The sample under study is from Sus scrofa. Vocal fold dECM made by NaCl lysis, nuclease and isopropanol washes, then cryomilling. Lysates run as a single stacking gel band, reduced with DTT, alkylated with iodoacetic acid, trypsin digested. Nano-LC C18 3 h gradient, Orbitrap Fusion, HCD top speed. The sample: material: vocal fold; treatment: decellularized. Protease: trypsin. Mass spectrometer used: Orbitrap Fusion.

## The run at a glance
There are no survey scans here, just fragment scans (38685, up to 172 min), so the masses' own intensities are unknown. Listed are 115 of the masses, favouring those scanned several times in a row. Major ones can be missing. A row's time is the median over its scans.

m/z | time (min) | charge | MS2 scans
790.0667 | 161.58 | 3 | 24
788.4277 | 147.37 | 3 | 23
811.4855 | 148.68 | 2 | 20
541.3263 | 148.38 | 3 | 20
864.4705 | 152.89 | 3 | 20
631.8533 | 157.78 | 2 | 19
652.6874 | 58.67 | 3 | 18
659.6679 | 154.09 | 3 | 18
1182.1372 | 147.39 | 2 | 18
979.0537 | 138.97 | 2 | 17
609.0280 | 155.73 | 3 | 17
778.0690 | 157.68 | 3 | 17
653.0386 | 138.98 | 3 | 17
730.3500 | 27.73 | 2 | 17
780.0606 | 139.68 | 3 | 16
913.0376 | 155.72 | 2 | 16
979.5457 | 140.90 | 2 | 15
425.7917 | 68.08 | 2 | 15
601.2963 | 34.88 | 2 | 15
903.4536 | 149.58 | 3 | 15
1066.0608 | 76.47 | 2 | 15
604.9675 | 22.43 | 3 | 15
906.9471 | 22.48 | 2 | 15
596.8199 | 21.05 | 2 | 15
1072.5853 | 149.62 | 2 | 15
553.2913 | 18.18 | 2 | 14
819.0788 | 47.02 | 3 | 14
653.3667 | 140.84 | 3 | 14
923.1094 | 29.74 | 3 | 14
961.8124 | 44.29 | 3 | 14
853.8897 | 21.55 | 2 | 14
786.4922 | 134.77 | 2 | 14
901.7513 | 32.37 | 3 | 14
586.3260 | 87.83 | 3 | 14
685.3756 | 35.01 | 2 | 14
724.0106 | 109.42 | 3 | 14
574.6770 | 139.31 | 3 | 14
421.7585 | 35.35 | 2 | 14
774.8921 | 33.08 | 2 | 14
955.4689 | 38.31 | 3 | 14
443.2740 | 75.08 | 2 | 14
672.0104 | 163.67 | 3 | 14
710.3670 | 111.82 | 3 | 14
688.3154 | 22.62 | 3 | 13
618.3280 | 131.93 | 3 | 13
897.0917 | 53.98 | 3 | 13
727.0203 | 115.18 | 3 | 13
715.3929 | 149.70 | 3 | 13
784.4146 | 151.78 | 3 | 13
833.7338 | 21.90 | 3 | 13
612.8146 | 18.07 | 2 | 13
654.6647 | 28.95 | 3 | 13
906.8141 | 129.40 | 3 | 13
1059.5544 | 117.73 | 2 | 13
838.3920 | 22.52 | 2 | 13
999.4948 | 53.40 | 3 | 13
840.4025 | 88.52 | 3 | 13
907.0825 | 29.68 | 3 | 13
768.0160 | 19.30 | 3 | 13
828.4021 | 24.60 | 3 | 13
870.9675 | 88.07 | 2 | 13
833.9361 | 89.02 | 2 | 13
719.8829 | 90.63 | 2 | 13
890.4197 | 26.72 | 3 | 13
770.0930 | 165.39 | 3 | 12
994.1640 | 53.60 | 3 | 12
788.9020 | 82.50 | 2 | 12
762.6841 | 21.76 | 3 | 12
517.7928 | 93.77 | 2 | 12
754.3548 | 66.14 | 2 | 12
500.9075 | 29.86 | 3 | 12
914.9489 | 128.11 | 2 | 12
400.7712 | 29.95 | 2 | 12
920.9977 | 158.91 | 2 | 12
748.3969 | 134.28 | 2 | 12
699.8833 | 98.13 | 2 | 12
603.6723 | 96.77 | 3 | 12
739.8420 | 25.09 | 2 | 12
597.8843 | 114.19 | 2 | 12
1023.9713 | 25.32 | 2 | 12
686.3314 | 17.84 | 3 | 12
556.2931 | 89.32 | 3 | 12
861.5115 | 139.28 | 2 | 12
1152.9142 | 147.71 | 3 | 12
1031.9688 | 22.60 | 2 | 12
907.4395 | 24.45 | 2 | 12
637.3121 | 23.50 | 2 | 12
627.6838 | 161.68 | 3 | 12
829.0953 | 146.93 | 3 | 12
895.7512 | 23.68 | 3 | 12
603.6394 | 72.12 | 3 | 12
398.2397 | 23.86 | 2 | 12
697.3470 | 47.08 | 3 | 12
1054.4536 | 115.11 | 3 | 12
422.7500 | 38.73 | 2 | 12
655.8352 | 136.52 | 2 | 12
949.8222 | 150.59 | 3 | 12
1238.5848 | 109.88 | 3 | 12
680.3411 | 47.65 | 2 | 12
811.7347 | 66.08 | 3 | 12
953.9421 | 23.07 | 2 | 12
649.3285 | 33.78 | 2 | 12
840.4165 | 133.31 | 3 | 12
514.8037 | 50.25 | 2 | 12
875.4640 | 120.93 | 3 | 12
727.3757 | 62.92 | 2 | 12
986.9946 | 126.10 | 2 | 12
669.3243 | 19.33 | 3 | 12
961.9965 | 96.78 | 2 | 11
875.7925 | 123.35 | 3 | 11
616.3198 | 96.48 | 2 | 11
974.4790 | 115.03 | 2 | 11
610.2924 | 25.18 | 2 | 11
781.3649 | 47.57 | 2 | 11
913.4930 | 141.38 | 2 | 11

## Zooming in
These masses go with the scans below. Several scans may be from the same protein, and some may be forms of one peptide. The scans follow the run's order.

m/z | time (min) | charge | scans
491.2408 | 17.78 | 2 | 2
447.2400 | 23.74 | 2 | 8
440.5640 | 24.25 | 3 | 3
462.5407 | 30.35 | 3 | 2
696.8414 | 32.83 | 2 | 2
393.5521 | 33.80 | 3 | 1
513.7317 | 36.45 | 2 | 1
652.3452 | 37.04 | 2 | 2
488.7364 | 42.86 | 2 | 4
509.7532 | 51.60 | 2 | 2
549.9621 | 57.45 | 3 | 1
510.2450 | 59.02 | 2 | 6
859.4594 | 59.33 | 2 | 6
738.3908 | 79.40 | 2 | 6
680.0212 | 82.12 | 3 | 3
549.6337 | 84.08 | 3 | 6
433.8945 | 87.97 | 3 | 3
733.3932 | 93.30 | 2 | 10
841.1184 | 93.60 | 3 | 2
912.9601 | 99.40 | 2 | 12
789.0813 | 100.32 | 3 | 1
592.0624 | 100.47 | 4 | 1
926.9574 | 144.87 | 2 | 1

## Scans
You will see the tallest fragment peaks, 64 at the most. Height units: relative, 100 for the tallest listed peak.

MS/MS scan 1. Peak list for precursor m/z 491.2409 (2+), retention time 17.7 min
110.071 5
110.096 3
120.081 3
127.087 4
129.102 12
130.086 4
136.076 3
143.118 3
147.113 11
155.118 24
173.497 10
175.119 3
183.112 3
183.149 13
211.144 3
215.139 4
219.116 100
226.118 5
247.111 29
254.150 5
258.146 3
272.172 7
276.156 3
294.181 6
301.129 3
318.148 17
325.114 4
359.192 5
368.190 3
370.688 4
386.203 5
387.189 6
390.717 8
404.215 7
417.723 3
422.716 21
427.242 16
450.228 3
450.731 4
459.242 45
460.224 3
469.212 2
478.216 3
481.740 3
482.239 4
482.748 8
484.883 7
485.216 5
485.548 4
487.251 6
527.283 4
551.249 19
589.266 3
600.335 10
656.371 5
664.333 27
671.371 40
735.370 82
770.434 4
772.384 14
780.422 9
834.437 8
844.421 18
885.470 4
Peak identities: 219.116 a2 | 735.370 y6 | 459.242 precursor-CH4SO(2+) | 671.371 y6-CH4SO | 247.111 b2 | 664.333 y5 | 551.249 y4 | 318.148 b3 | 129.102 y1-H2O | 147.113 y1 | 600.335 y5-CH4SO | 834.437 y7 | 404.215 y3 | 487.251 y4-CH4SO | 387.189 y3-NH3 | 254.150 b3-CH4SO | 386.203 y3-H2O | 482.239 precursor-H2O(2+) | 130.086 y1-NH3 | 183.112 b2-CH4SO | 368.190 y6(2+) | 417.723 y7(2+) | 276.156 y2 | 460.224 ALM[+15.9949]Q internal | 258.146 y2-H2O
Peptide call: M[+15.9949]VALM[+15.9949]QEK - near certain, 99%

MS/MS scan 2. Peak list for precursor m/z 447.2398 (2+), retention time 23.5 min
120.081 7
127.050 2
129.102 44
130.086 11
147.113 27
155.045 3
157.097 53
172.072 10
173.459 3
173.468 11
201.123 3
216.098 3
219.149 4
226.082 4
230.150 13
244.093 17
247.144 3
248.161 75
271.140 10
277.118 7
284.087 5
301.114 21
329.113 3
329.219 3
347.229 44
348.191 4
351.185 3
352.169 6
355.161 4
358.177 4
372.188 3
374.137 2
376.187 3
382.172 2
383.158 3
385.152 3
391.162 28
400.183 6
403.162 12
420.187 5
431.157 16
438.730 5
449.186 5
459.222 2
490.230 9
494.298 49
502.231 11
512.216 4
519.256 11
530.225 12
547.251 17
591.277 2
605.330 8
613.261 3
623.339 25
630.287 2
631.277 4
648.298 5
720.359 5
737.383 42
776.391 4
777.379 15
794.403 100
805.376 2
Peak identities: 794.403 y7 | 248.161 y2 | 157.097 b2 | 494.298 y4 | 129.102 a2 | 347.229 y3 | 737.383 y6 | 391.162 NEF internal | 147.113 y1 | 623.339 y5 | 301.114 GNE internal | 244.093 NE internal | 547.251 b5 | 777.379 y7-NH3 | 230.150 y2-H2O | 530.225 b5-NH3 | 130.086 y1-NH3 | 519.256 a5 | 271.140 b3 | 172.072 GN internal | 490.230 NEFV internal | 605.330 y5-H2O | 277.118 EF internal | 120.081 imm F | 400.183 b4 | 438.730 precursor-NH3(2+) | 720.359 y6-NH3 | 226.082 NE-H2O internal | 776.391 y7-H2O | 219.149 FV-CO internal | 348.191 FVT internal | 358.177 EFV-H2O internal | 247.144 FV internal | 329.219 y3-H2O | 372.188 a4 | 201.123 VT internal | 383.158 b4-NH3 | 216.098 NE-CO internal | 376.187 EFV internal | 382.172 b4-H2O
Peptide call: VGNEFVTK - near certain, 99%

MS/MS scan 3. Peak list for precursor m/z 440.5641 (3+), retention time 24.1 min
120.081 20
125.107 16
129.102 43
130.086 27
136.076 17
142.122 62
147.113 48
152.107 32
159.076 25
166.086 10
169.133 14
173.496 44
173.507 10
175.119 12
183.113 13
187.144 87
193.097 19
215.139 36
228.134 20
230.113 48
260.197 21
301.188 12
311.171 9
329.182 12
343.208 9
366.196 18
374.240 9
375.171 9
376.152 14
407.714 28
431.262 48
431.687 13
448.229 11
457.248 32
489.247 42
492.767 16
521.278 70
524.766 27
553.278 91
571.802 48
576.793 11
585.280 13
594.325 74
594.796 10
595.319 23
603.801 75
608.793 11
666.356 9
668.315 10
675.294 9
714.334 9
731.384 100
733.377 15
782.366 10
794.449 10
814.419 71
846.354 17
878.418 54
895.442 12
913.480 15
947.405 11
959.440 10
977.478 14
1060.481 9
Peak identities: 731.384 y6 | 553.278 y10(2+) | 187.144 a2 | 603.801 y11(2+) | 594.325 y5 | 814.419 y7-CH4SO | 521.278 y10-CH4SO(2+) | 878.418 y7 | 431.262 y4 | 147.113 y1 | 230.113 TGA internal | 571.802 y11-CH4SO(2+) | 129.102 y1-H2O | 489.247 y8(2+) | 215.139 b2 | 457.248 y8-CH4SO(2+) | 130.086 y1-NH3 | 524.766 y9(2+) | 159.076 TG internal | 260.197 y2 | 228.134 NL internal | 366.196 y6(2+) | 136.076 imm Y | 492.767 y9-CH4SO(2+) | 329.182 TGAV internal | 594.796 y11-H2O(2+) | 1060.481 b10 | 374.240 y3 | 375.171 GAVM[+15.9949] internal
Peptide call: LTGAVM[+15.9949]HYGNLK - near certain, 99%

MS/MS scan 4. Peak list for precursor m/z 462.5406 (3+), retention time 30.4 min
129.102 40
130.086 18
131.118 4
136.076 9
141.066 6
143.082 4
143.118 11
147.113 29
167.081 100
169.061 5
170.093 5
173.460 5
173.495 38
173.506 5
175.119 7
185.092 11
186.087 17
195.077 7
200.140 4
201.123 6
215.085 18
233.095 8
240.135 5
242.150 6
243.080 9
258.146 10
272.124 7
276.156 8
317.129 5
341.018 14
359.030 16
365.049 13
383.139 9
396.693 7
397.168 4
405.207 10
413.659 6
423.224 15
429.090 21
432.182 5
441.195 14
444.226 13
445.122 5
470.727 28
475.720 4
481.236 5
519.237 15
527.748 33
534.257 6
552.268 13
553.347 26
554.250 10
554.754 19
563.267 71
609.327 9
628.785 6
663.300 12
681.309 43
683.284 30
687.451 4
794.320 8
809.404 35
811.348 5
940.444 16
Peak identities: 563.267 y9(2+) | 681.309 y5 | 129.102 y1-H2O | 809.404 y6 | 527.748 y8(2+) | 147.113 y1 | 470.727 y7(2+) | 554.754 y9-NH3(2+) | 130.086 y1-NH3 | 186.087 AN internal | 940.444 y7 | 423.224 y3 | 519.237 y8-NH3(2+) | 552.268 y4 | 663.300 y5-H2O | 405.207 y6(2+) | 258.146 y2-H2O | 243.080 b2-H2O | 276.156 y2 | 233.095 a2 | 396.693 y6-NH3(2+) | 628.785 y10(2+) | 534.257 y4-H2O | 317.129 MAN internal
Peptide call: EMANMKEEFEK - near certain, 99%

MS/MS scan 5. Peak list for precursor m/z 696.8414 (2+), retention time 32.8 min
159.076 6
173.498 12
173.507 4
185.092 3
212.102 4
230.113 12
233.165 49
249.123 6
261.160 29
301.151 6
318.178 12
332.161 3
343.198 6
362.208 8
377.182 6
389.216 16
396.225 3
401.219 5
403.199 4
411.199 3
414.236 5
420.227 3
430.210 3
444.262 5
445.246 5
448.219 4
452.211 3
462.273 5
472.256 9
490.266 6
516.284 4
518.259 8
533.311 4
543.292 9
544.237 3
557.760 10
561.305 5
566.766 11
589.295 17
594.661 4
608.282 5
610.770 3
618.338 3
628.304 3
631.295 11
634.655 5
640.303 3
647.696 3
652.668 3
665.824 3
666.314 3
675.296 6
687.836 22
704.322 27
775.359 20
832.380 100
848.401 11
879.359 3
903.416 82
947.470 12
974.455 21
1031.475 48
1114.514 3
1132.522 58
Peak identities: 832.380 y10 | 903.416 y11 | 1132.522 b13 | 233.165 a2 | 1031.475 y13 | 261.160 b2 | 704.322 y8 | 687.836 precursor-H2O(2+) | 974.455 y12 | 775.359 y9 | 589.295 y7 | 389.216 y5 | 230.113 TGA internal | 318.178 y4 | 566.766 y14(2+) | 631.295 y15-H2O(2+) | 557.760 y14-H2O(2+) | 472.256 b5-H2O | 543.292 b6-H2O | 362.208 b3 | 518.259 y6 | 159.076 TG internal | 301.151 y4-NH3 | 249.123 FT internal | 490.266 b5 | 377.182 FTGA internal | 561.305 b6 | 462.273 a5 | 401.219 b4-H2O | 212.102 TGA-H2O internal | 533.311 a6 | 1114.514 b13-H2O | 640.303 y15(2+) | 452.211 y11(2+)
Peptide call: LFTGAAGADAEAGGGK - near certain, 99%

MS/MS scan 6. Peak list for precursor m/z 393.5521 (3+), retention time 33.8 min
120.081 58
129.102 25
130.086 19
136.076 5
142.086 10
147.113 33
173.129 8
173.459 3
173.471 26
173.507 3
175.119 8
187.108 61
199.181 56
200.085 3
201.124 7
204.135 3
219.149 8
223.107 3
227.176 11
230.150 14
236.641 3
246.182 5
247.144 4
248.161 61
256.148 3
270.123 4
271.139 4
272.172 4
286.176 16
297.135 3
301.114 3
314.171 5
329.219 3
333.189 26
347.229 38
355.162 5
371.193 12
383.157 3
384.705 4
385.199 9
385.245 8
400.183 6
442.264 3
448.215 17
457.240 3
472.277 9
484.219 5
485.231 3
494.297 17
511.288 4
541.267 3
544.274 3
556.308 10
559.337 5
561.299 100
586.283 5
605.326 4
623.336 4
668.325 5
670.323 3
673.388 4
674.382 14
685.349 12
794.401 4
Against scan 2, the neutral mass is about 285.17 Da heavier. Recurring here: scan 2's y1, y2, y3, y4, y5 and y7. Moved by the same mass: that scan's b2 to 442.264 (b4 here), b3 to 556.308 (b5 here), b4 to 685.349 (b6 here).
Peak identities: 248.161 y2 | 120.081 imm F | 347.229 y3 | 147.113 y1 | 129.102 y1-H2O | 130.086 y1-NH3 | 494.297 y4 | 286.176 b2 | 230.150 y2-H2O | 685.349 b6 | 556.308 b5 | 385.245 b3 | 400.183 VGNE internal | 668.325 b6-NH3 | 623.336 y5 | 605.326 y5-H2O | 271.139 VGN internal | 794.401 y7 | 329.219 y3-H2O | 457.240 b8-H2O(2+) | 301.114 GNE internal | 442.264 b4
Peptide call: VK[+58.0055]VGNEFVTK - likely, 65% / other - long shot, 35%

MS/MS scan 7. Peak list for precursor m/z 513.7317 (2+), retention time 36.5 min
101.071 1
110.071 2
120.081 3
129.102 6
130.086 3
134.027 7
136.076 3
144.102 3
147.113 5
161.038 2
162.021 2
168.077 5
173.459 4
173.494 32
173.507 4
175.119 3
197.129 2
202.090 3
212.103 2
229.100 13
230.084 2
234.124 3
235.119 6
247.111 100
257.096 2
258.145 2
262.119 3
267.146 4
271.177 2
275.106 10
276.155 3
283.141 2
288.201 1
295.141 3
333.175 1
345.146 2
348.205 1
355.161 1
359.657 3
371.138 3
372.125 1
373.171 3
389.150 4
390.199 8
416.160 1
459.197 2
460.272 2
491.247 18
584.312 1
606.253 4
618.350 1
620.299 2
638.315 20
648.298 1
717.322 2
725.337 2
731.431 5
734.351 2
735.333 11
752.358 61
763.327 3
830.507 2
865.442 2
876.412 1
Peak identities: 247.111 a2 | 752.358 y6 | 638.315 y5 | 491.247 y4 | 735.333 y6-NH3 | 275.106 b2 | 390.199 y3 | 134.027 a1 | 129.102 y1-H2O | 147.113 y1 | 389.150 b3 | 234.124 NF-CO internal | 120.081 imm F | 130.086 y1-NH3 | 276.155 y2 | 373.171 y3-NH3 | 262.119 NF internal | 371.138 b3-H2O | 257.096 b2-H2O | 734.351 y6-H2O | 258.145 y2-H2O | 620.299 y5-H2O | 865.442 y7 | 372.125 b3-NH3
Peptide call: C[+58.0055]INFTNEK - near certain, 99%

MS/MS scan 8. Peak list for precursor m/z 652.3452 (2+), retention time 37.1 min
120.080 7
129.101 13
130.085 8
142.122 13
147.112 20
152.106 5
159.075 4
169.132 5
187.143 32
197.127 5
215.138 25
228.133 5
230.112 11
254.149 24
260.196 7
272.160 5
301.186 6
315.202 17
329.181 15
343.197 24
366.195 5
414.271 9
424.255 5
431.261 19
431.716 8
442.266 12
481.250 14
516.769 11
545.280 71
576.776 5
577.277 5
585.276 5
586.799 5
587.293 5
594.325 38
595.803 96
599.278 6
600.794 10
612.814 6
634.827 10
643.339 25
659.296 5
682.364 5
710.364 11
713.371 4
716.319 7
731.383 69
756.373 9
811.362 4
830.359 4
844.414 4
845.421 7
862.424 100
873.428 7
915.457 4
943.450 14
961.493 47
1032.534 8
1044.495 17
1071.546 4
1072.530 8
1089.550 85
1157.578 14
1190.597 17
Relative to scan 3, the neutral mass is about 15.99 Da lighter. The peaks in common include scan 3's b2, y1, y2, y4, y5, y6 and y6(2+). Shifted by that mass, divided by the ion's charge: that scan's b10 to 1044.495, y7 to 862.424, y8(2+) to 481.250, y9(2+) to 516.769, y10(2+) to 545.280.
Peak identities: 862.424 y7 | 595.803 y11(2+) | 1089.550 y10 | 545.280 y10(2+) | 731.383 y6 | 961.493 y8 | 594.325 y5 | 187.143 a2 | 643.339 precursor-H2O(2+) | 215.138 b2 | 254.149 b3-H2O | 343.197 b4 | 147.112 y1 | 431.261 y4 | 315.202 a4 | 1190.597 y11 | 1044.495 b10 | 329.181 TGAV internal | 481.250 y8(2+) | 1157.578 b11 | 129.101 y1-H2O | 442.266 b5 | 230.112 TGA internal | 516.769 y9(2+) | 710.364 b7 | 414.271 a5 | 130.085 y1-NH3 | 431.716 y7(2+) | 1072.530 y10-NH3 | 1032.534 y9 | 260.196 y2 | 873.428 b8 | 197.127 b2-H2O | 424.255 b5-H2O | 587.293 y11-NH3(2+) | 586.799 y11-H2O(2+) | 228.133 NL internal | 366.195 y6(2+) | 272.160 b3 | 159.075 TG internal
Peptide call: LTGAVMHYGNLK - near certain, 99%

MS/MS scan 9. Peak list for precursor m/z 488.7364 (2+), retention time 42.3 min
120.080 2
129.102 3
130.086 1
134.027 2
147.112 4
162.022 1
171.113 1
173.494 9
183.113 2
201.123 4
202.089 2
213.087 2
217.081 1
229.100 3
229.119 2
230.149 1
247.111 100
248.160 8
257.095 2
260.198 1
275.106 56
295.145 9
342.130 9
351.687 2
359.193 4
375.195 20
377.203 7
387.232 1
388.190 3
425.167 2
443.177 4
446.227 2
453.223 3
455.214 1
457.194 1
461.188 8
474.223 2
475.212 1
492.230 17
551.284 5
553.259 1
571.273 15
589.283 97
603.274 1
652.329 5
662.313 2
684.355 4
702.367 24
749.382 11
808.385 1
Peak identities: 247.111 a2 | 589.283 y5 | 275.106 b2 | 702.367 y6 | 492.230 y4 | 571.273 y5-H2O | 342.130 PN[+0.9840]E internal | 295.145 y5(2+) | 248.160 y2 | 377.203 y3 | 359.193 y3-H2O | 443.177 PN[+0.9840]ET internal | 147.112 y1 | 684.355 y6-H2O | 129.102 y1-H2O | 388.190 b3 | 134.027 a1 | 474.223 y4-H2O | 257.095 b2-H2O | 351.687 y6(2+) | 213.087 PN[+0.9840] internal | 230.149 y2-H2O | 130.086 y1-NH3 | 455.214 IPN[+0.9840]E internal
Peptide call: C[+58.0055]IIPN[+0.9840]ETK - toss-up, 50% / C[+58.0055]LIPN[+0.9840]ETK - toss-up, 50%
Leucine and isoleucine cannot be told apart here.

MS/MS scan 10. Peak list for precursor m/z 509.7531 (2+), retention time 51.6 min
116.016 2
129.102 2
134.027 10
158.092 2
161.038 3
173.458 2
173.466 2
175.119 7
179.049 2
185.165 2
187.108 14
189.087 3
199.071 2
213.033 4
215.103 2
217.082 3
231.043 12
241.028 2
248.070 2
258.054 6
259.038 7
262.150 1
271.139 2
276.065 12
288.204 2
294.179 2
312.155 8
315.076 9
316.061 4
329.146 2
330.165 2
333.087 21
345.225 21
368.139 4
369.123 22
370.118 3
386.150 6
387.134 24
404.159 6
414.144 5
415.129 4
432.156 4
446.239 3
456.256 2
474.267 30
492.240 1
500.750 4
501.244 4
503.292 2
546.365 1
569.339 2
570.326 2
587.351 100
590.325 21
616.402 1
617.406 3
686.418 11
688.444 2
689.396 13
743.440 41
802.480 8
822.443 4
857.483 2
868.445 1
Peak identities: 587.351 y5 | 743.440 y7 | 474.267 y4 | 345.225 y3 | 333.087 b3 | 276.065 b2 | 686.418 y6 | 134.027 a1 | 315.076 b3-H2O | 175.119 y1 | 259.038 b2-NH3 | 404.159 a4 | 258.054 b2-H2O | 414.144 b4-H2O | 415.129 b4-NH3 | 432.156 b4 | 501.244 precursor-NH3(2+) | 316.061 b3-NH3 | 500.750 precursor-H2O(2+) | 857.483 y8 | 248.070 a2 | 456.256 y4-H2O | 570.326 y5-NH3 | 271.139 NGV internal | 158.092 y1-NH3 | 288.204 y2 | 294.179 y5(2+) | 569.339 y5-H2O
Peptide call: C[+58.0055]NGVLEGIR - near certain, 99%
Looks chimeric with: DTLVSQLSR (2+), giving 217.082 b2 | 262.150 y2 | 330.165 b3 | 503.292 y4 | 590.325 y5 | 689.396 y6 | 802.480 y7

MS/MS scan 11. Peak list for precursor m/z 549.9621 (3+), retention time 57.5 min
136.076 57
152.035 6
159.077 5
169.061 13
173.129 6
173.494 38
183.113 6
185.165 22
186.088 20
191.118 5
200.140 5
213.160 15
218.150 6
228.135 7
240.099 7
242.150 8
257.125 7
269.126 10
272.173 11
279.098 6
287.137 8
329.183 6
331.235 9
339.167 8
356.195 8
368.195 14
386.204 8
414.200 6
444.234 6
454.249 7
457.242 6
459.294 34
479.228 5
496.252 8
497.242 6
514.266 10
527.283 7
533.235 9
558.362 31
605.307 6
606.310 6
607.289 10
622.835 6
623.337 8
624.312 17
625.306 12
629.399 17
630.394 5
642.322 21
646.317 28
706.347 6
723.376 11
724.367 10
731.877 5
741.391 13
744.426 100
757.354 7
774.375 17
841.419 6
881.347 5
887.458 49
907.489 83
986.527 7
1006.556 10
Peak identities: 744.426 y8 | 907.489 y9 | 136.076 imm Y | 459.294 y5 | 558.362 y6 | 642.322 b6 | 186.088 b2 | 629.399 y7 | 624.312 b6-H2O | 368.195 b4-H2O | 169.061 b2-NH3 | 741.391 b7 | 723.376 b7-H2O | 1006.556 y10 | 724.367 b7-NH3 | 269.126 b3-H2O | 514.266 b5 | 331.235 y3 | 496.252 b5-H2O | 287.137 b3 | 242.150 GAL internal | 386.204 b4 | 356.195 VQQ internal | 454.249 y9(2+) | 257.125 QQ internal | 228.135 VQ internal | 218.150 y2 | 329.183 QTV internal | 457.242 QTVQ internal | 279.098 YN[+0.9840] internal | 200.140 y2-H2O
Peptide call: GQTVQQVYN[+0.9840]AVGALAK - near certain, 99%

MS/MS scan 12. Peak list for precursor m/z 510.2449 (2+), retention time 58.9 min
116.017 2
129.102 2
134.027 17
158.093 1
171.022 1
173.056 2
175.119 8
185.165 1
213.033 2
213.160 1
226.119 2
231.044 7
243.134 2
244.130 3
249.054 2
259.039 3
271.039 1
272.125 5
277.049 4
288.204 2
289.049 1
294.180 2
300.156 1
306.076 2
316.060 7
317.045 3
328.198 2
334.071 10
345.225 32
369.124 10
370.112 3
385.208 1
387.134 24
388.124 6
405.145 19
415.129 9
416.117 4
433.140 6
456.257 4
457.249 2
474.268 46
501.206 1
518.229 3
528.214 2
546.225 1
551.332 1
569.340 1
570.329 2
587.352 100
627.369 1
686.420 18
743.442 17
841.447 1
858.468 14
Compared with scan 10, this peptide measures about 0.98 Da heavier. The peaks in common include scan 10's y1, y2, y3, y4, y5, y5(2+), y6 and y7. Shifted by that mass: scan 10's b2 to 277.049, b3 to 334.071, b4 to 433.140, y8 to 858.468.
Peak identities: 587.352 y5 | 474.268 y4 | 345.225 y3 | 405.145 a4 | 686.420 y6 | 743.442 y7 | 134.027 a1 | 858.468 y8 | 334.071 b3 | 415.129 b4-H2O | 175.119 y1 | 316.060 b3-H2O | 433.140 b4 | 272.125 N[+0.9840]GV internal | 277.049 b2 | 416.117 b4-NH3 | 456.257 y4-H2O | 317.045 b3-NH3 | 259.039 b2-H2O | 518.229 a5 | 294.180 y5(2+) | 249.054 a2 | 243.134 LE internal | 570.329 y5-NH3 | 173.056 N[+0.9840]G internal | 528.214 b5-H2O | 288.204 y2 | 328.198 y3-NH3 | 306.076 a3 | 569.340 y5-H2O | 185.165 VL-CO internal | 158.093 y1-NH3 | 385.208 N[+0.9840]GVL internal | 213.160 VL internal | 546.225 b5 | 300.156 LEG internal | 841.447 y8-NH3
Peptide call: C[+58.0055]N[+0.9840]GVLEGIR - near certain, 99%

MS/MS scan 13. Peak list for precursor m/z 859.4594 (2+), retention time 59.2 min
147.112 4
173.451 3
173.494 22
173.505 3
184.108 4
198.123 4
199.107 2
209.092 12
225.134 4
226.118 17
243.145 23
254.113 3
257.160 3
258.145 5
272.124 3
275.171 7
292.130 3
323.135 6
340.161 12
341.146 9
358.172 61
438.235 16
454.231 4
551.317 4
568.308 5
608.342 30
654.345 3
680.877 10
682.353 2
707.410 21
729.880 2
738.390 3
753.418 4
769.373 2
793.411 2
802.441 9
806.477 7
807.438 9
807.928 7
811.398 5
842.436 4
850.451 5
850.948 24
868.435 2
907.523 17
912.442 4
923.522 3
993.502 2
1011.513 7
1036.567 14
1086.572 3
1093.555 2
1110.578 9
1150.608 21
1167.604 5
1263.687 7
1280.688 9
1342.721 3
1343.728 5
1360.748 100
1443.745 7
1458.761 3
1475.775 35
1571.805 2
Peak identities: 1360.748 y12 | 358.172 b3 | 1475.775 y13 | 608.342 y5 | 850.948 precursor-NH3(2+) | 243.145 b2 | 1150.608 y10 | 707.410 y6 | 907.523 y8 | 226.118 b2-NH3 | 438.235 y3 | 1036.567 y9 | 340.161 b3-H2O | 680.877 y12(2+) | 802.441 y14(2+) | 1280.688 b12 | 1110.578 b10 | 341.146 b3-NH3 | 1011.513 b9 | 275.171 y2 | 806.477 y7 | 1263.687 y11 | 1443.745 b13 | 258.145 y2-NH3 | 568.308 b5 | 1167.604 b11 | 850.451 precursor-H2O(2+) | 811.398 b7 | 1343.728 y12-NH3 | 551.317 y4 | 225.134 b2-H2O | 147.112 y1 | 454.231 PLNE internal | 912.442 b8 | 738.390 y13(2+) | 257.160 y2-H2O | 654.345 PLNETV internal | 292.130 YQ internal | 729.880 y13-NH3(2+) | 1093.555 b10-NH3 | 682.353 b6 | 993.502 b9-H2O | 1571.805 b14
Peptide call: NKDPLNETVVGLYQK - near certain, 99%

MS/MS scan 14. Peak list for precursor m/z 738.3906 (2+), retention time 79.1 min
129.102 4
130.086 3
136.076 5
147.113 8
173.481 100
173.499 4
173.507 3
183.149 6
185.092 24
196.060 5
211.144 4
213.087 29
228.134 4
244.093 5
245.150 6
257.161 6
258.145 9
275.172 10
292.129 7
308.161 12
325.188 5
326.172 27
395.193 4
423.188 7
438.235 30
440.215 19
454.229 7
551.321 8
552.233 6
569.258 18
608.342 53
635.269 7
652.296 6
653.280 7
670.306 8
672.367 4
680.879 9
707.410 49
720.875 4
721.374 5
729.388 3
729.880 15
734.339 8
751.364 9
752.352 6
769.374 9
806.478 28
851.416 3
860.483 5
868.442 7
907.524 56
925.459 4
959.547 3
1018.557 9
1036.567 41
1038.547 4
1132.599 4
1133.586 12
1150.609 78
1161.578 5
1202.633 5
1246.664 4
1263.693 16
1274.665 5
Relative to scan 13, this peptide measures about 242.14 Da lighter. Recurring here: that scan's y5, y6, y7, y8, y9, y10, y11 and y12(2+). Shifted by that mass: that scan's b5 to 326.172 (b3 here), b6 to 440.215 (b4 here), b7 to 569.258 (b5 here), b8 to 670.306 (b6 here), b9 to 769.374 (b7 here).
Peak identities: 1150.609 y10 | 907.524 y8 | 608.342 y5 | 707.410 y6 | 1036.567 y9 | 438.235 y3 | 213.087 b2 | 806.478 y7 | 326.172 b3 | 185.092 a2 | 440.215 b4 | 569.258 b5 | 1263.693 y11 | 729.880 precursor-NH3(2+) | 1133.586 y10-NH3 | 308.161 b3-H2O | 275.172 y2 | 258.145 y2-NH3 | 751.364 b7-H2O | 769.374 b7 | 680.879 y12(2+) | 1018.557 y9-H2O | 551.321 y4 | 670.306 b6 | 147.113 y1 | 868.442 b8 | 292.129 YQ internal | 454.229 PLNE internal | 423.188 b4-NH3 | 653.280 b6-NH3 | 552.233 b5-NH3 | 183.149 PL-CO internal | 652.296 b6-H2O | 752.352 b7-NH3 | 257.161 y2-H2O | 244.093 NE internal | 325.188 PLN internal | 136.076 imm Y | 925.459 b9 | 1132.599 y10-H2O | 672.367 y12-NH3(2+) | 1038.547 b10 | 1246.664 y11-NH3 | 228.134 LN internal | 129.102 y1-H2O | 211.144 PL internal | 729.388 precursor-H2O(2+) | 130.086 y1-NH3 | 851.416 b8-NH3
Peptide call: DPLNETVVGLYQK - near certain, 99%

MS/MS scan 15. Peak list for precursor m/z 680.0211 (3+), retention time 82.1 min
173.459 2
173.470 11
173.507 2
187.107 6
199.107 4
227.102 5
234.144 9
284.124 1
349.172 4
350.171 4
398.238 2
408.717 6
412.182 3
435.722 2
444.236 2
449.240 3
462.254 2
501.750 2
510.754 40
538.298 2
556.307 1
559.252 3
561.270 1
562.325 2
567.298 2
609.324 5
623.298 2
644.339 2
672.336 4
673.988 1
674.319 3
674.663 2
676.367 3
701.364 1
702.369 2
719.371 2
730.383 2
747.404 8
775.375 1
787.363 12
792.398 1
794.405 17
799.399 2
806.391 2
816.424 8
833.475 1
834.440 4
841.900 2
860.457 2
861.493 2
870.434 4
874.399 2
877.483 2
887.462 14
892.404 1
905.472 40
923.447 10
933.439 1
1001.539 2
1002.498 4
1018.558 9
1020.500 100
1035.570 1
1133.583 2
Peak identities: 1020.500 y9 | 510.754 y9(2+) | 905.472 b8 | 794.405 y7 | 887.462 b8-H2O | 923.447 y8 | 1018.558 b9 | 234.144 y2 | 747.404 b6 | 816.424 b7-H2O | 408.717 b7-H2O(2+) | 609.324 y5 | 227.102 PE internal | 672.336 PEGQFI internal | 834.440 b7 | 1002.498 y9-H2O | 199.107 PE-CO internal | 350.171 b2 | 349.172 y3 | 559.252 PEGQF internal | 676.367 b5 | 412.182 PEGQ internal | 449.240 b3 | 462.254 y4 | 719.371 y6-H2O | 1133.583 y10 | 501.750 y9-H2O(2+) | 567.298 y10(2+) | 562.325 b4 | 398.238 VLNA internal | 444.236 b8-H2O(2+) | 1001.539 b9-NH3 | 877.483 a8 | 730.383 b6-NH3 | 284.124 PEG internal
Peptide call: YK[+58.0055]VLNASAIPEGQFIDSK - likely, 75% / other - long shot, 25%

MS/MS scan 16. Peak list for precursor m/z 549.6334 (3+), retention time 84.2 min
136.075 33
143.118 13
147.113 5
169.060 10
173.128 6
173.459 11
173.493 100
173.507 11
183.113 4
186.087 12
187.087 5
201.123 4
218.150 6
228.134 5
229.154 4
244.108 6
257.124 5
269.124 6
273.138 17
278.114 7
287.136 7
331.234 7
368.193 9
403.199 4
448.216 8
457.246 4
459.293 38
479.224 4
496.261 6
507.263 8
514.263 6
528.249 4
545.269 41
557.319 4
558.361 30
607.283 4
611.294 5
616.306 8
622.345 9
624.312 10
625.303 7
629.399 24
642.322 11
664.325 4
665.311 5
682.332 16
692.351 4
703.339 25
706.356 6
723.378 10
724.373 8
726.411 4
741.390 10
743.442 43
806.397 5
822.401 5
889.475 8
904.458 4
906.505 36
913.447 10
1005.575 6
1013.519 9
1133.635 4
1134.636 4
Against scan 11, this peptide measures about 0.99 Da lighter. The peaks in common include scan 11's b5, b6, b7, y2, y3, y5, y6 and y7. Moved by the same mass: that scan's y8 to 743.442, y9 to 906.505, y10 to 1005.575.
Peak identities: 743.442 y8 | 459.293 y5 | 906.505 y9 | 136.075 imm Y | 558.361 y6 | 629.399 y7 | 186.087 b2 | 642.322 b6 | 169.060 b2-NH3 | 741.390 b7 | 624.312 b6-H2O | 723.378 b7-H2O | 368.193 b4-H2O | 889.475 y9-NH3 | 331.234 y3 | 287.136 b3 | 278.114 YN internal | 269.124 b3-H2O | 218.150 y2 | 1005.575 y10 | 514.263 b5 | 257.124 QQ internal | 228.134 VQ internal | 147.113 y1 | 1134.636 y11+i | 904.458 b8 | 726.411 y8-NH3 | 1133.635 y11 | 201.123 y2-NH3
Peptide call: GQTVQQVYNAVGALAK - near certain, 99%

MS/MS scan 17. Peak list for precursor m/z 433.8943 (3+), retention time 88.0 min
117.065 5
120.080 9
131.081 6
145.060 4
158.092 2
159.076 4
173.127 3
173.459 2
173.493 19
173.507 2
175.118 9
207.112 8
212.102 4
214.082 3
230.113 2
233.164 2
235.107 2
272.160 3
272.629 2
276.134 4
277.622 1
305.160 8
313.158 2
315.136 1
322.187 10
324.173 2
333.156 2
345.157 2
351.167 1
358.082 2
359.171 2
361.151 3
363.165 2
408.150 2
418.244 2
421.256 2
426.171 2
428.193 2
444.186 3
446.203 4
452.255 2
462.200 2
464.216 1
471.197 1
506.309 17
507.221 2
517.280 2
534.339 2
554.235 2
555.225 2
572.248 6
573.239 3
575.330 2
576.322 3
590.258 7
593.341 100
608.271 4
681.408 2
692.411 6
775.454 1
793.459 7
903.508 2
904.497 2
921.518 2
Peak identities: 593.341 y5 | 506.309 y4 | 322.187 y2 | 175.118 y1 | 120.080 imm F | 207.112 SF-CO internal | 305.160 y2-NH3 | 590.258 b6-H2O | 793.459 y7 | 692.411 y6 | 131.081 SA-CO internal | 117.065 a2 | 276.134 FQ internal | 159.076 SA internal | 212.102 QT-H2O internal | 145.060 b2 | 608.271 b6 | 272.160 SAL internal | 214.082 b3-H2O | 361.151 b4-H2O | 158.092 y1-NH3 | 575.330 y5-H2O | 903.508 y8-H2O | 418.244 y3-NH3 | 921.518 y8 | 452.255 y8-H2O(2+) | 904.497 y8-NH3 | 345.157 SFQ-H2O internal | 507.221 b5 | 235.107 SF internal | 363.165 SFQ internal | 230.113 QT internal | 775.454 y7-H2O | 464.216 SFQT internal
Peptide call: GSSFQTVSALFR - near certain, 99%

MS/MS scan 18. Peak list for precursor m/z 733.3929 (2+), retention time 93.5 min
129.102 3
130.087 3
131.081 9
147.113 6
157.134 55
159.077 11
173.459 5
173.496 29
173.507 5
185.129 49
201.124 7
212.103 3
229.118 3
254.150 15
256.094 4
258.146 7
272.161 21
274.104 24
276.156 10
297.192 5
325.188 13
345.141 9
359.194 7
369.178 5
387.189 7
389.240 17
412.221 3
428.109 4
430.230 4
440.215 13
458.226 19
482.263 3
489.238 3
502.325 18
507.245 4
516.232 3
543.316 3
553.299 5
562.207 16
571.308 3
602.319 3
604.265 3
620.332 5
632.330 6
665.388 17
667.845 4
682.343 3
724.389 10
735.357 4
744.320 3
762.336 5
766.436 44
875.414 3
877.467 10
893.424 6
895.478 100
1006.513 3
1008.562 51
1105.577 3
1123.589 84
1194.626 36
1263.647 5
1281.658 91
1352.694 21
Peak identities: 895.478 y7 | 1281.658 y11 | 1123.589 y9 | 157.134 a2 | 1008.562 y8 | 185.129 b2 | 766.436 y6 | 1194.626 y10 | 274.104 SAD internal | 272.161 b3 | 1352.694 y12 | 458.226 b5 | 502.325 y4 | 665.388 y5 | 389.240 y3 | 254.150 b3-H2O | 325.188 b4-H2O | 440.215 b5-H2O | 159.077 AS internal | 276.156 y2 | 877.467 y7-H2O | 724.389 precursor-H2O(2+) | 131.081 AS-CO internal | 345.141 ASAD internal | 201.124 DI-CO internal | 387.189 SADI internal | 258.146 y2-H2O | 632.330 y11-H2O(2+) | 147.113 y1 | 553.299 b6-H2O | 1263.647 y11-H2O | 430.230 a5 | 256.094 SAD-H2O internal | 667.845 y12-H2O(2+) | 507.245 IETY internal | 129.102 y1-H2O | 543.316 a6 | 130.087 y1-NH3 | 229.118 DI internal | 1105.577 y9-H2O | 571.308 b6 | 682.343 b7-H2O
Peptide call: LASADIETYLLEK - near certain, 99%

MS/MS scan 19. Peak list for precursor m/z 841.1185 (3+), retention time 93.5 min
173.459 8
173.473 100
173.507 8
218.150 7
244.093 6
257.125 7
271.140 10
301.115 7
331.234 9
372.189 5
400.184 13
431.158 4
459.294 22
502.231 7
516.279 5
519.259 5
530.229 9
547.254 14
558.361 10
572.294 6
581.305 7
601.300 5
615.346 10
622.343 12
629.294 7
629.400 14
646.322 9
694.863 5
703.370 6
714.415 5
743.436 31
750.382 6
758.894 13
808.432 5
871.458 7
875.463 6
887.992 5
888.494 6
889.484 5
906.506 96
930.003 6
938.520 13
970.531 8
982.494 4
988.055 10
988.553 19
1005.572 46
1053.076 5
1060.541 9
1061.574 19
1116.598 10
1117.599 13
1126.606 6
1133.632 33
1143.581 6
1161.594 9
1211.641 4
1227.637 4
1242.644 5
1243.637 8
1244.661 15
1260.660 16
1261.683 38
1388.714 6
Compared with scan 16, this peptide measures about 874.46 Da heavier. Shared peaks include that scan's y3, y5, y6, y7, y8, y9, y10 and y11. Moved by the same mass: scan 16's b2 to 1060.541 (b10 here), b3 to 1161.594 (b11 here), b5 to 1388.714 (b13 here).
Peak identities: 906.506 y9 | 1005.572 y10 | 1261.683 y12 | 1133.632 y11 | 743.436 y8 | 459.294 y5 | 988.553 y10-NH3 | 1260.660 b12 | 1244.661 y12-NH3 | 547.254 b5 | 629.400 y7 | 758.894 b14(2+) | 1117.599 y21-NH3(2+) | 938.520 y18(2+) | 400.184 b4 | 988.055 y19(2+) | 1116.598 y11-NH3 | 271.140 b3 | 558.361 y6 | 1060.541 b10 | 646.322 b6 | 331.234 y3 | 530.229 b5-NH3 | 1161.594 b11 | 1243.637 b12-NH3 | 581.305 b11(2+) | 218.150 y2 | 629.294 b6-NH3 | 257.125 QQ internal | 301.115 GNE internal | 572.294 b11-H2O(2+) | 875.463 b8 | 750.382 b14-NH3(2+) | 1143.581 b11-H2O | 888.494 y17(2+)+i | 1388.714 b13 | 930.003 y18-NH3(2+) | 244.093 NE internal | 694.863 b13(2+) | 808.432 b15(2+) | 372.189 a4 | 1242.644 b12-H2O | 519.259 a5 | 1053.076 y20-NH3(2+) | 889.484 y9-NH3 | 887.992 y17(2+) | 1211.641 y23(2+) | 982.494 b18(2+)
Peptide call: VGNEFVTKGQTVQQVYNAVGALAK - near certain, 99%

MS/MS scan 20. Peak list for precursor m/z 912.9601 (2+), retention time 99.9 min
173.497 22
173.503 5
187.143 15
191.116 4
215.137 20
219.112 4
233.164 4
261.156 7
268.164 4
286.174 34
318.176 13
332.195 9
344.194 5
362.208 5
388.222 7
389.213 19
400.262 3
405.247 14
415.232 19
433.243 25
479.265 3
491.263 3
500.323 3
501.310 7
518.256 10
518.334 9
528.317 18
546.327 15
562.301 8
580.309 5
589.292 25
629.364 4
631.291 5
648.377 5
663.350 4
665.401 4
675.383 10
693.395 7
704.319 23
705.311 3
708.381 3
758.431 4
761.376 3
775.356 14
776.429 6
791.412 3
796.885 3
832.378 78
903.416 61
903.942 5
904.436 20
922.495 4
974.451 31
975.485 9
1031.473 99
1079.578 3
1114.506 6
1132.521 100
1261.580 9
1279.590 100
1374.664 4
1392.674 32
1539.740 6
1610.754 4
Compared with scan 5, the neutral mass is about 432.24 Da heavier. Shared peaks include that scan's y6, y7, y8, y9, y10, y11, y12 and y13. Shifted by that mass: that scan's b2 to 693.395 (b6 here), b5 to 922.495 (b9 here).
Peak identities: 1132.521 y14 | 1279.590 y15 | 1031.473 y13 | 832.378 y10 | 903.416 y11 | 286.174 b3 | 1392.674 y16 | 974.451 y12 | 589.292 y7 | 433.243 b4 | 704.319 y8 | 215.137 b2 | 904.436 precursor-NH3(2+) | 389.213 y5 | 415.232 b4-H2O | 528.317 b5-H2O | 187.143 a2 | 546.327 b5 | 775.356 y9 | 405.247 a4 | 318.176 y4 | 675.383 b6-H2O | 518.256 y6 | 518.334 a5 | 332.195 LAF internal | 1261.580 y15-H2O | 261.156 y3 | 693.395 b6 | 776.429 b7-H2O | 1539.740 y17 | 1114.506 y14-H2O | 344.194 LFT-H2O internal | 362.208 LFT internal | 631.291 y15-H2O(2+) | 922.495 b9 | 268.164 b3-H2O | 191.116 AF-CO internal | 219.112 AF internal | 1374.664 y16-H2O | 665.401 a6 | 796.885 y18-H2O(2+) | 479.265 AFLF internal
Peptide call: TLAFLFTGAAGADAEAGGGK - near certain, 99%

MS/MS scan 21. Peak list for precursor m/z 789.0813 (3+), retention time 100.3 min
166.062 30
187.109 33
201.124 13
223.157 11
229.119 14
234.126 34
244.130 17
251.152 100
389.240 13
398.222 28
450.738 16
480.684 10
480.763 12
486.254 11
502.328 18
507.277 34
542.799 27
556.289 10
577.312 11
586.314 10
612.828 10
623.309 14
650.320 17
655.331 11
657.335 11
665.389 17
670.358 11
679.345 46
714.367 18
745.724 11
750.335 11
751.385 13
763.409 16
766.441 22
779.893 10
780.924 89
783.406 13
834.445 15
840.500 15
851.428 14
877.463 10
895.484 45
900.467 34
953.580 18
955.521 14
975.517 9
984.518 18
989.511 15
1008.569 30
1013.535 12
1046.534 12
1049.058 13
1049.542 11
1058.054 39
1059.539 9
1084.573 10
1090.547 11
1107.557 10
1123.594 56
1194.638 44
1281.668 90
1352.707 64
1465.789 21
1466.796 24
Compared with scan 18, the neutral mass is about 899.45 Da heavier. Recurring here: that scan's y5, y6, y7, y8, y9, y10, y11 and y12. Moved by the same mass: scan 18's b2 to 1084.573 (b10 here).
Peak identities: 251.152 b2 | 1281.668 y11 | 1352.707 y12 | 1123.594 y9 | 679.345 b13(2+) | 895.484 y7 | 1194.638 y10 | 1058.054 y19(2+) | 507.277 b9(2+) | 900.467 b8 | 1008.569 y8 | 398.222 b3 | 542.799 b10(2+) | 1466.796 y13+i | 766.441 y6 | 1465.789 y13 | 984.518 y18(2+) | 714.367 b7 | 502.328 y4 | 665.389 y5 | 244.130 GK[+58.0055] internal | 450.738 b8(2+) | 229.119 DI internal | 389.240 y3 | 201.124 DI-CO internal | 1049.058 y19-H2O(2+) | 783.406 precursor-NH3(3+) | 1013.535 b9 | 223.157 a2 | 1049.542 y19-NH3(2+) | 577.312 b11-H2O(2+) | 657.335 b6 | 556.289 b5 | 612.828 b12-H2O(2+) | 1084.573 b10 | 586.314 b11(2+) | 877.463 y7-H2O | 975.517 y18-H2O(2+)
Peptide call: IHFGTTGK[+58.0055]LASADIETYLLEK - likely, 75% / other - long shot, 25%

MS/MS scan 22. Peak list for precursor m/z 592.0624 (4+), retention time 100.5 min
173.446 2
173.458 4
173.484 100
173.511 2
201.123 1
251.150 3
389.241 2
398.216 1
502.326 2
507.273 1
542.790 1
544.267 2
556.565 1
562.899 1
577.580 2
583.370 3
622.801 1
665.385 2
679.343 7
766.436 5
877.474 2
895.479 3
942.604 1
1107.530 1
Against scan 18, the neutral mass is about 899.45 Da heavier. Shared peaks include scan 18's y3, y4, y5, y6 and y7.
Peak identities: 679.343 b13(2+) | 766.436 y6 | 895.479 y7 | 251.150 b2 | 665.385 y5 | 389.241 y3 | 877.474 y7-H2O | 502.326 y4 | 398.216 b3 | 507.273 b9(2+) | 542.790 b10(2+)
Peptide call: IHFGTTGK[+58.0055]LASADIETYLLEK - likely, 65% / other - long shot, 35%

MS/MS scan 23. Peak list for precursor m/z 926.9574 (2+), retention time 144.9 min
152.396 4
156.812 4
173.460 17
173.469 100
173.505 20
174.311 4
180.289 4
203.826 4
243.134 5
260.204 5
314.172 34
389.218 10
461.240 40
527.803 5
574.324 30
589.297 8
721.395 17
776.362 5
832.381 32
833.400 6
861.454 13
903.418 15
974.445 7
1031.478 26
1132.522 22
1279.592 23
Against scan 20, the neutral mass is about 27.99 Da heavier. Recurring here: scan 20's y5, y7, y10, y11, y13, y14 and y15. Shifted by that mass: that scan's b2 to 243.134, b3 to 314.172, b4 to 461.240, b5 to 574.324, b6 to 721.395.
Peak identities: 461.240 b4 | 314.172 b3 | 832.381 y10 | 574.324 b5 | 1031.478 y13 | 1279.592 y15 | 1132.522 y14 | 721.395 b6 | 903.418 y11 | 861.454 b8-H2O | 389.218 y5 | 589.297 y7 | 243.134 b2
Peptide call: [+27.9949]-TLAFLFTGAAGADAEAGGGK - very likely, 90%

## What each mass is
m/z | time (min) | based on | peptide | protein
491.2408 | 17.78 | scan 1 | M[+15.9949]VALM[+15.9949]QEK | MYH1 (or a close relative)
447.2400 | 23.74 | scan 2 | VGNEFVTK | MYH1 (or a close relative)
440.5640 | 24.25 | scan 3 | LTGAVM[+15.9949]HYGNLK | MYH1 (or a close relative)
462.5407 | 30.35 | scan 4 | EMANMKEEFEK | MYH1 (or a close relative)
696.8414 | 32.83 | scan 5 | LFTGAAGADAEAGGGK | MYH1
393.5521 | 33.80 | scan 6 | VK[+58.0055]VGNEFVTK (uncertain) | MYH1 (or a close relative), if the peptide is right
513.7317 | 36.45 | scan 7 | C[+58.0055]INFTNEK | MYH1 (or a close relative)
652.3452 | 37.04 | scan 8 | LTGAVMHYGNLK | MYH1 (or a close relative)
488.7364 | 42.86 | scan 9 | C[+58.0055]IIPN[+0.9840]ETK (I or L uncertain) | MYH1 (or a close relative)
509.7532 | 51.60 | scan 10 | C[+58.0055]NGVLEGIR | MYH1 (or a close relative)
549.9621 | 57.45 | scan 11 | GQTVQQVYN[+0.9840]AVGALAK | MYH1 (or a close relative)
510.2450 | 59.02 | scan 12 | C[+58.0055]N[+0.9840]GVLEGIR | MYH1 (or a close relative)
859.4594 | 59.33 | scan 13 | NKDPLNETVVGLYQK | MYH1 (or a close relative)
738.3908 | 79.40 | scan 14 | DPLNETVVGLYQK | MYH1 (or a close relative)
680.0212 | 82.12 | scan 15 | YK[+58.0055]VLNASAIPEGQFIDSK (uncertain) | MYH1 (or a close relative), if the peptide is right
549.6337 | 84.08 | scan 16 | GQTVQQVYNAVGALAK | MYH1 (or a close relative)
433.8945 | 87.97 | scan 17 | GSSFQTVSALFR | MYH1 (or a close relative)
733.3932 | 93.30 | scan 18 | LASADIETYLLEK | MYH1 (or a close relative)
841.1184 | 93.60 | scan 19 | VGNEFVTKGQTVQQVYNAVGALAK | MYH1 (or a close relative)
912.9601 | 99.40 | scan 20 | TLAFLFTGAAGADAEAGGGK | MYH1
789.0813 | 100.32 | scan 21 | IHFGTTGK[+58.0055]LASADIETYLLEK (uncertain) | MYH1 (or a close relative), if the peptide is right
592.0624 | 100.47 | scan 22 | IHFGTTGK[+58.0055]LASADIETYLLEK (uncertain) | MYH1 (or a close relative), if the peptide is right
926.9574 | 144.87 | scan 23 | [+27.9949]-TLAFLFTGAAGADAEAGGGK | MYH1

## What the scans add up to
- Scans 1, 2, 3, 4, 5, 7, 8, 9, 10, 11, 12, 13, 14, 16, 17, 18, 19, 20 and 23: 15 peptides of Myosin-1 (MYH1, Q9TV61). These scans cover residues 261-273, 355-366, 409-432, 480-487, 600-614, 619-638, 645-656, 676-683, 699-707, 852-862 and 881-888 of its 1939 residues. 13 of the peptides could also come from a close relative. Scans 6, 15, 21 and 22 may belong here too.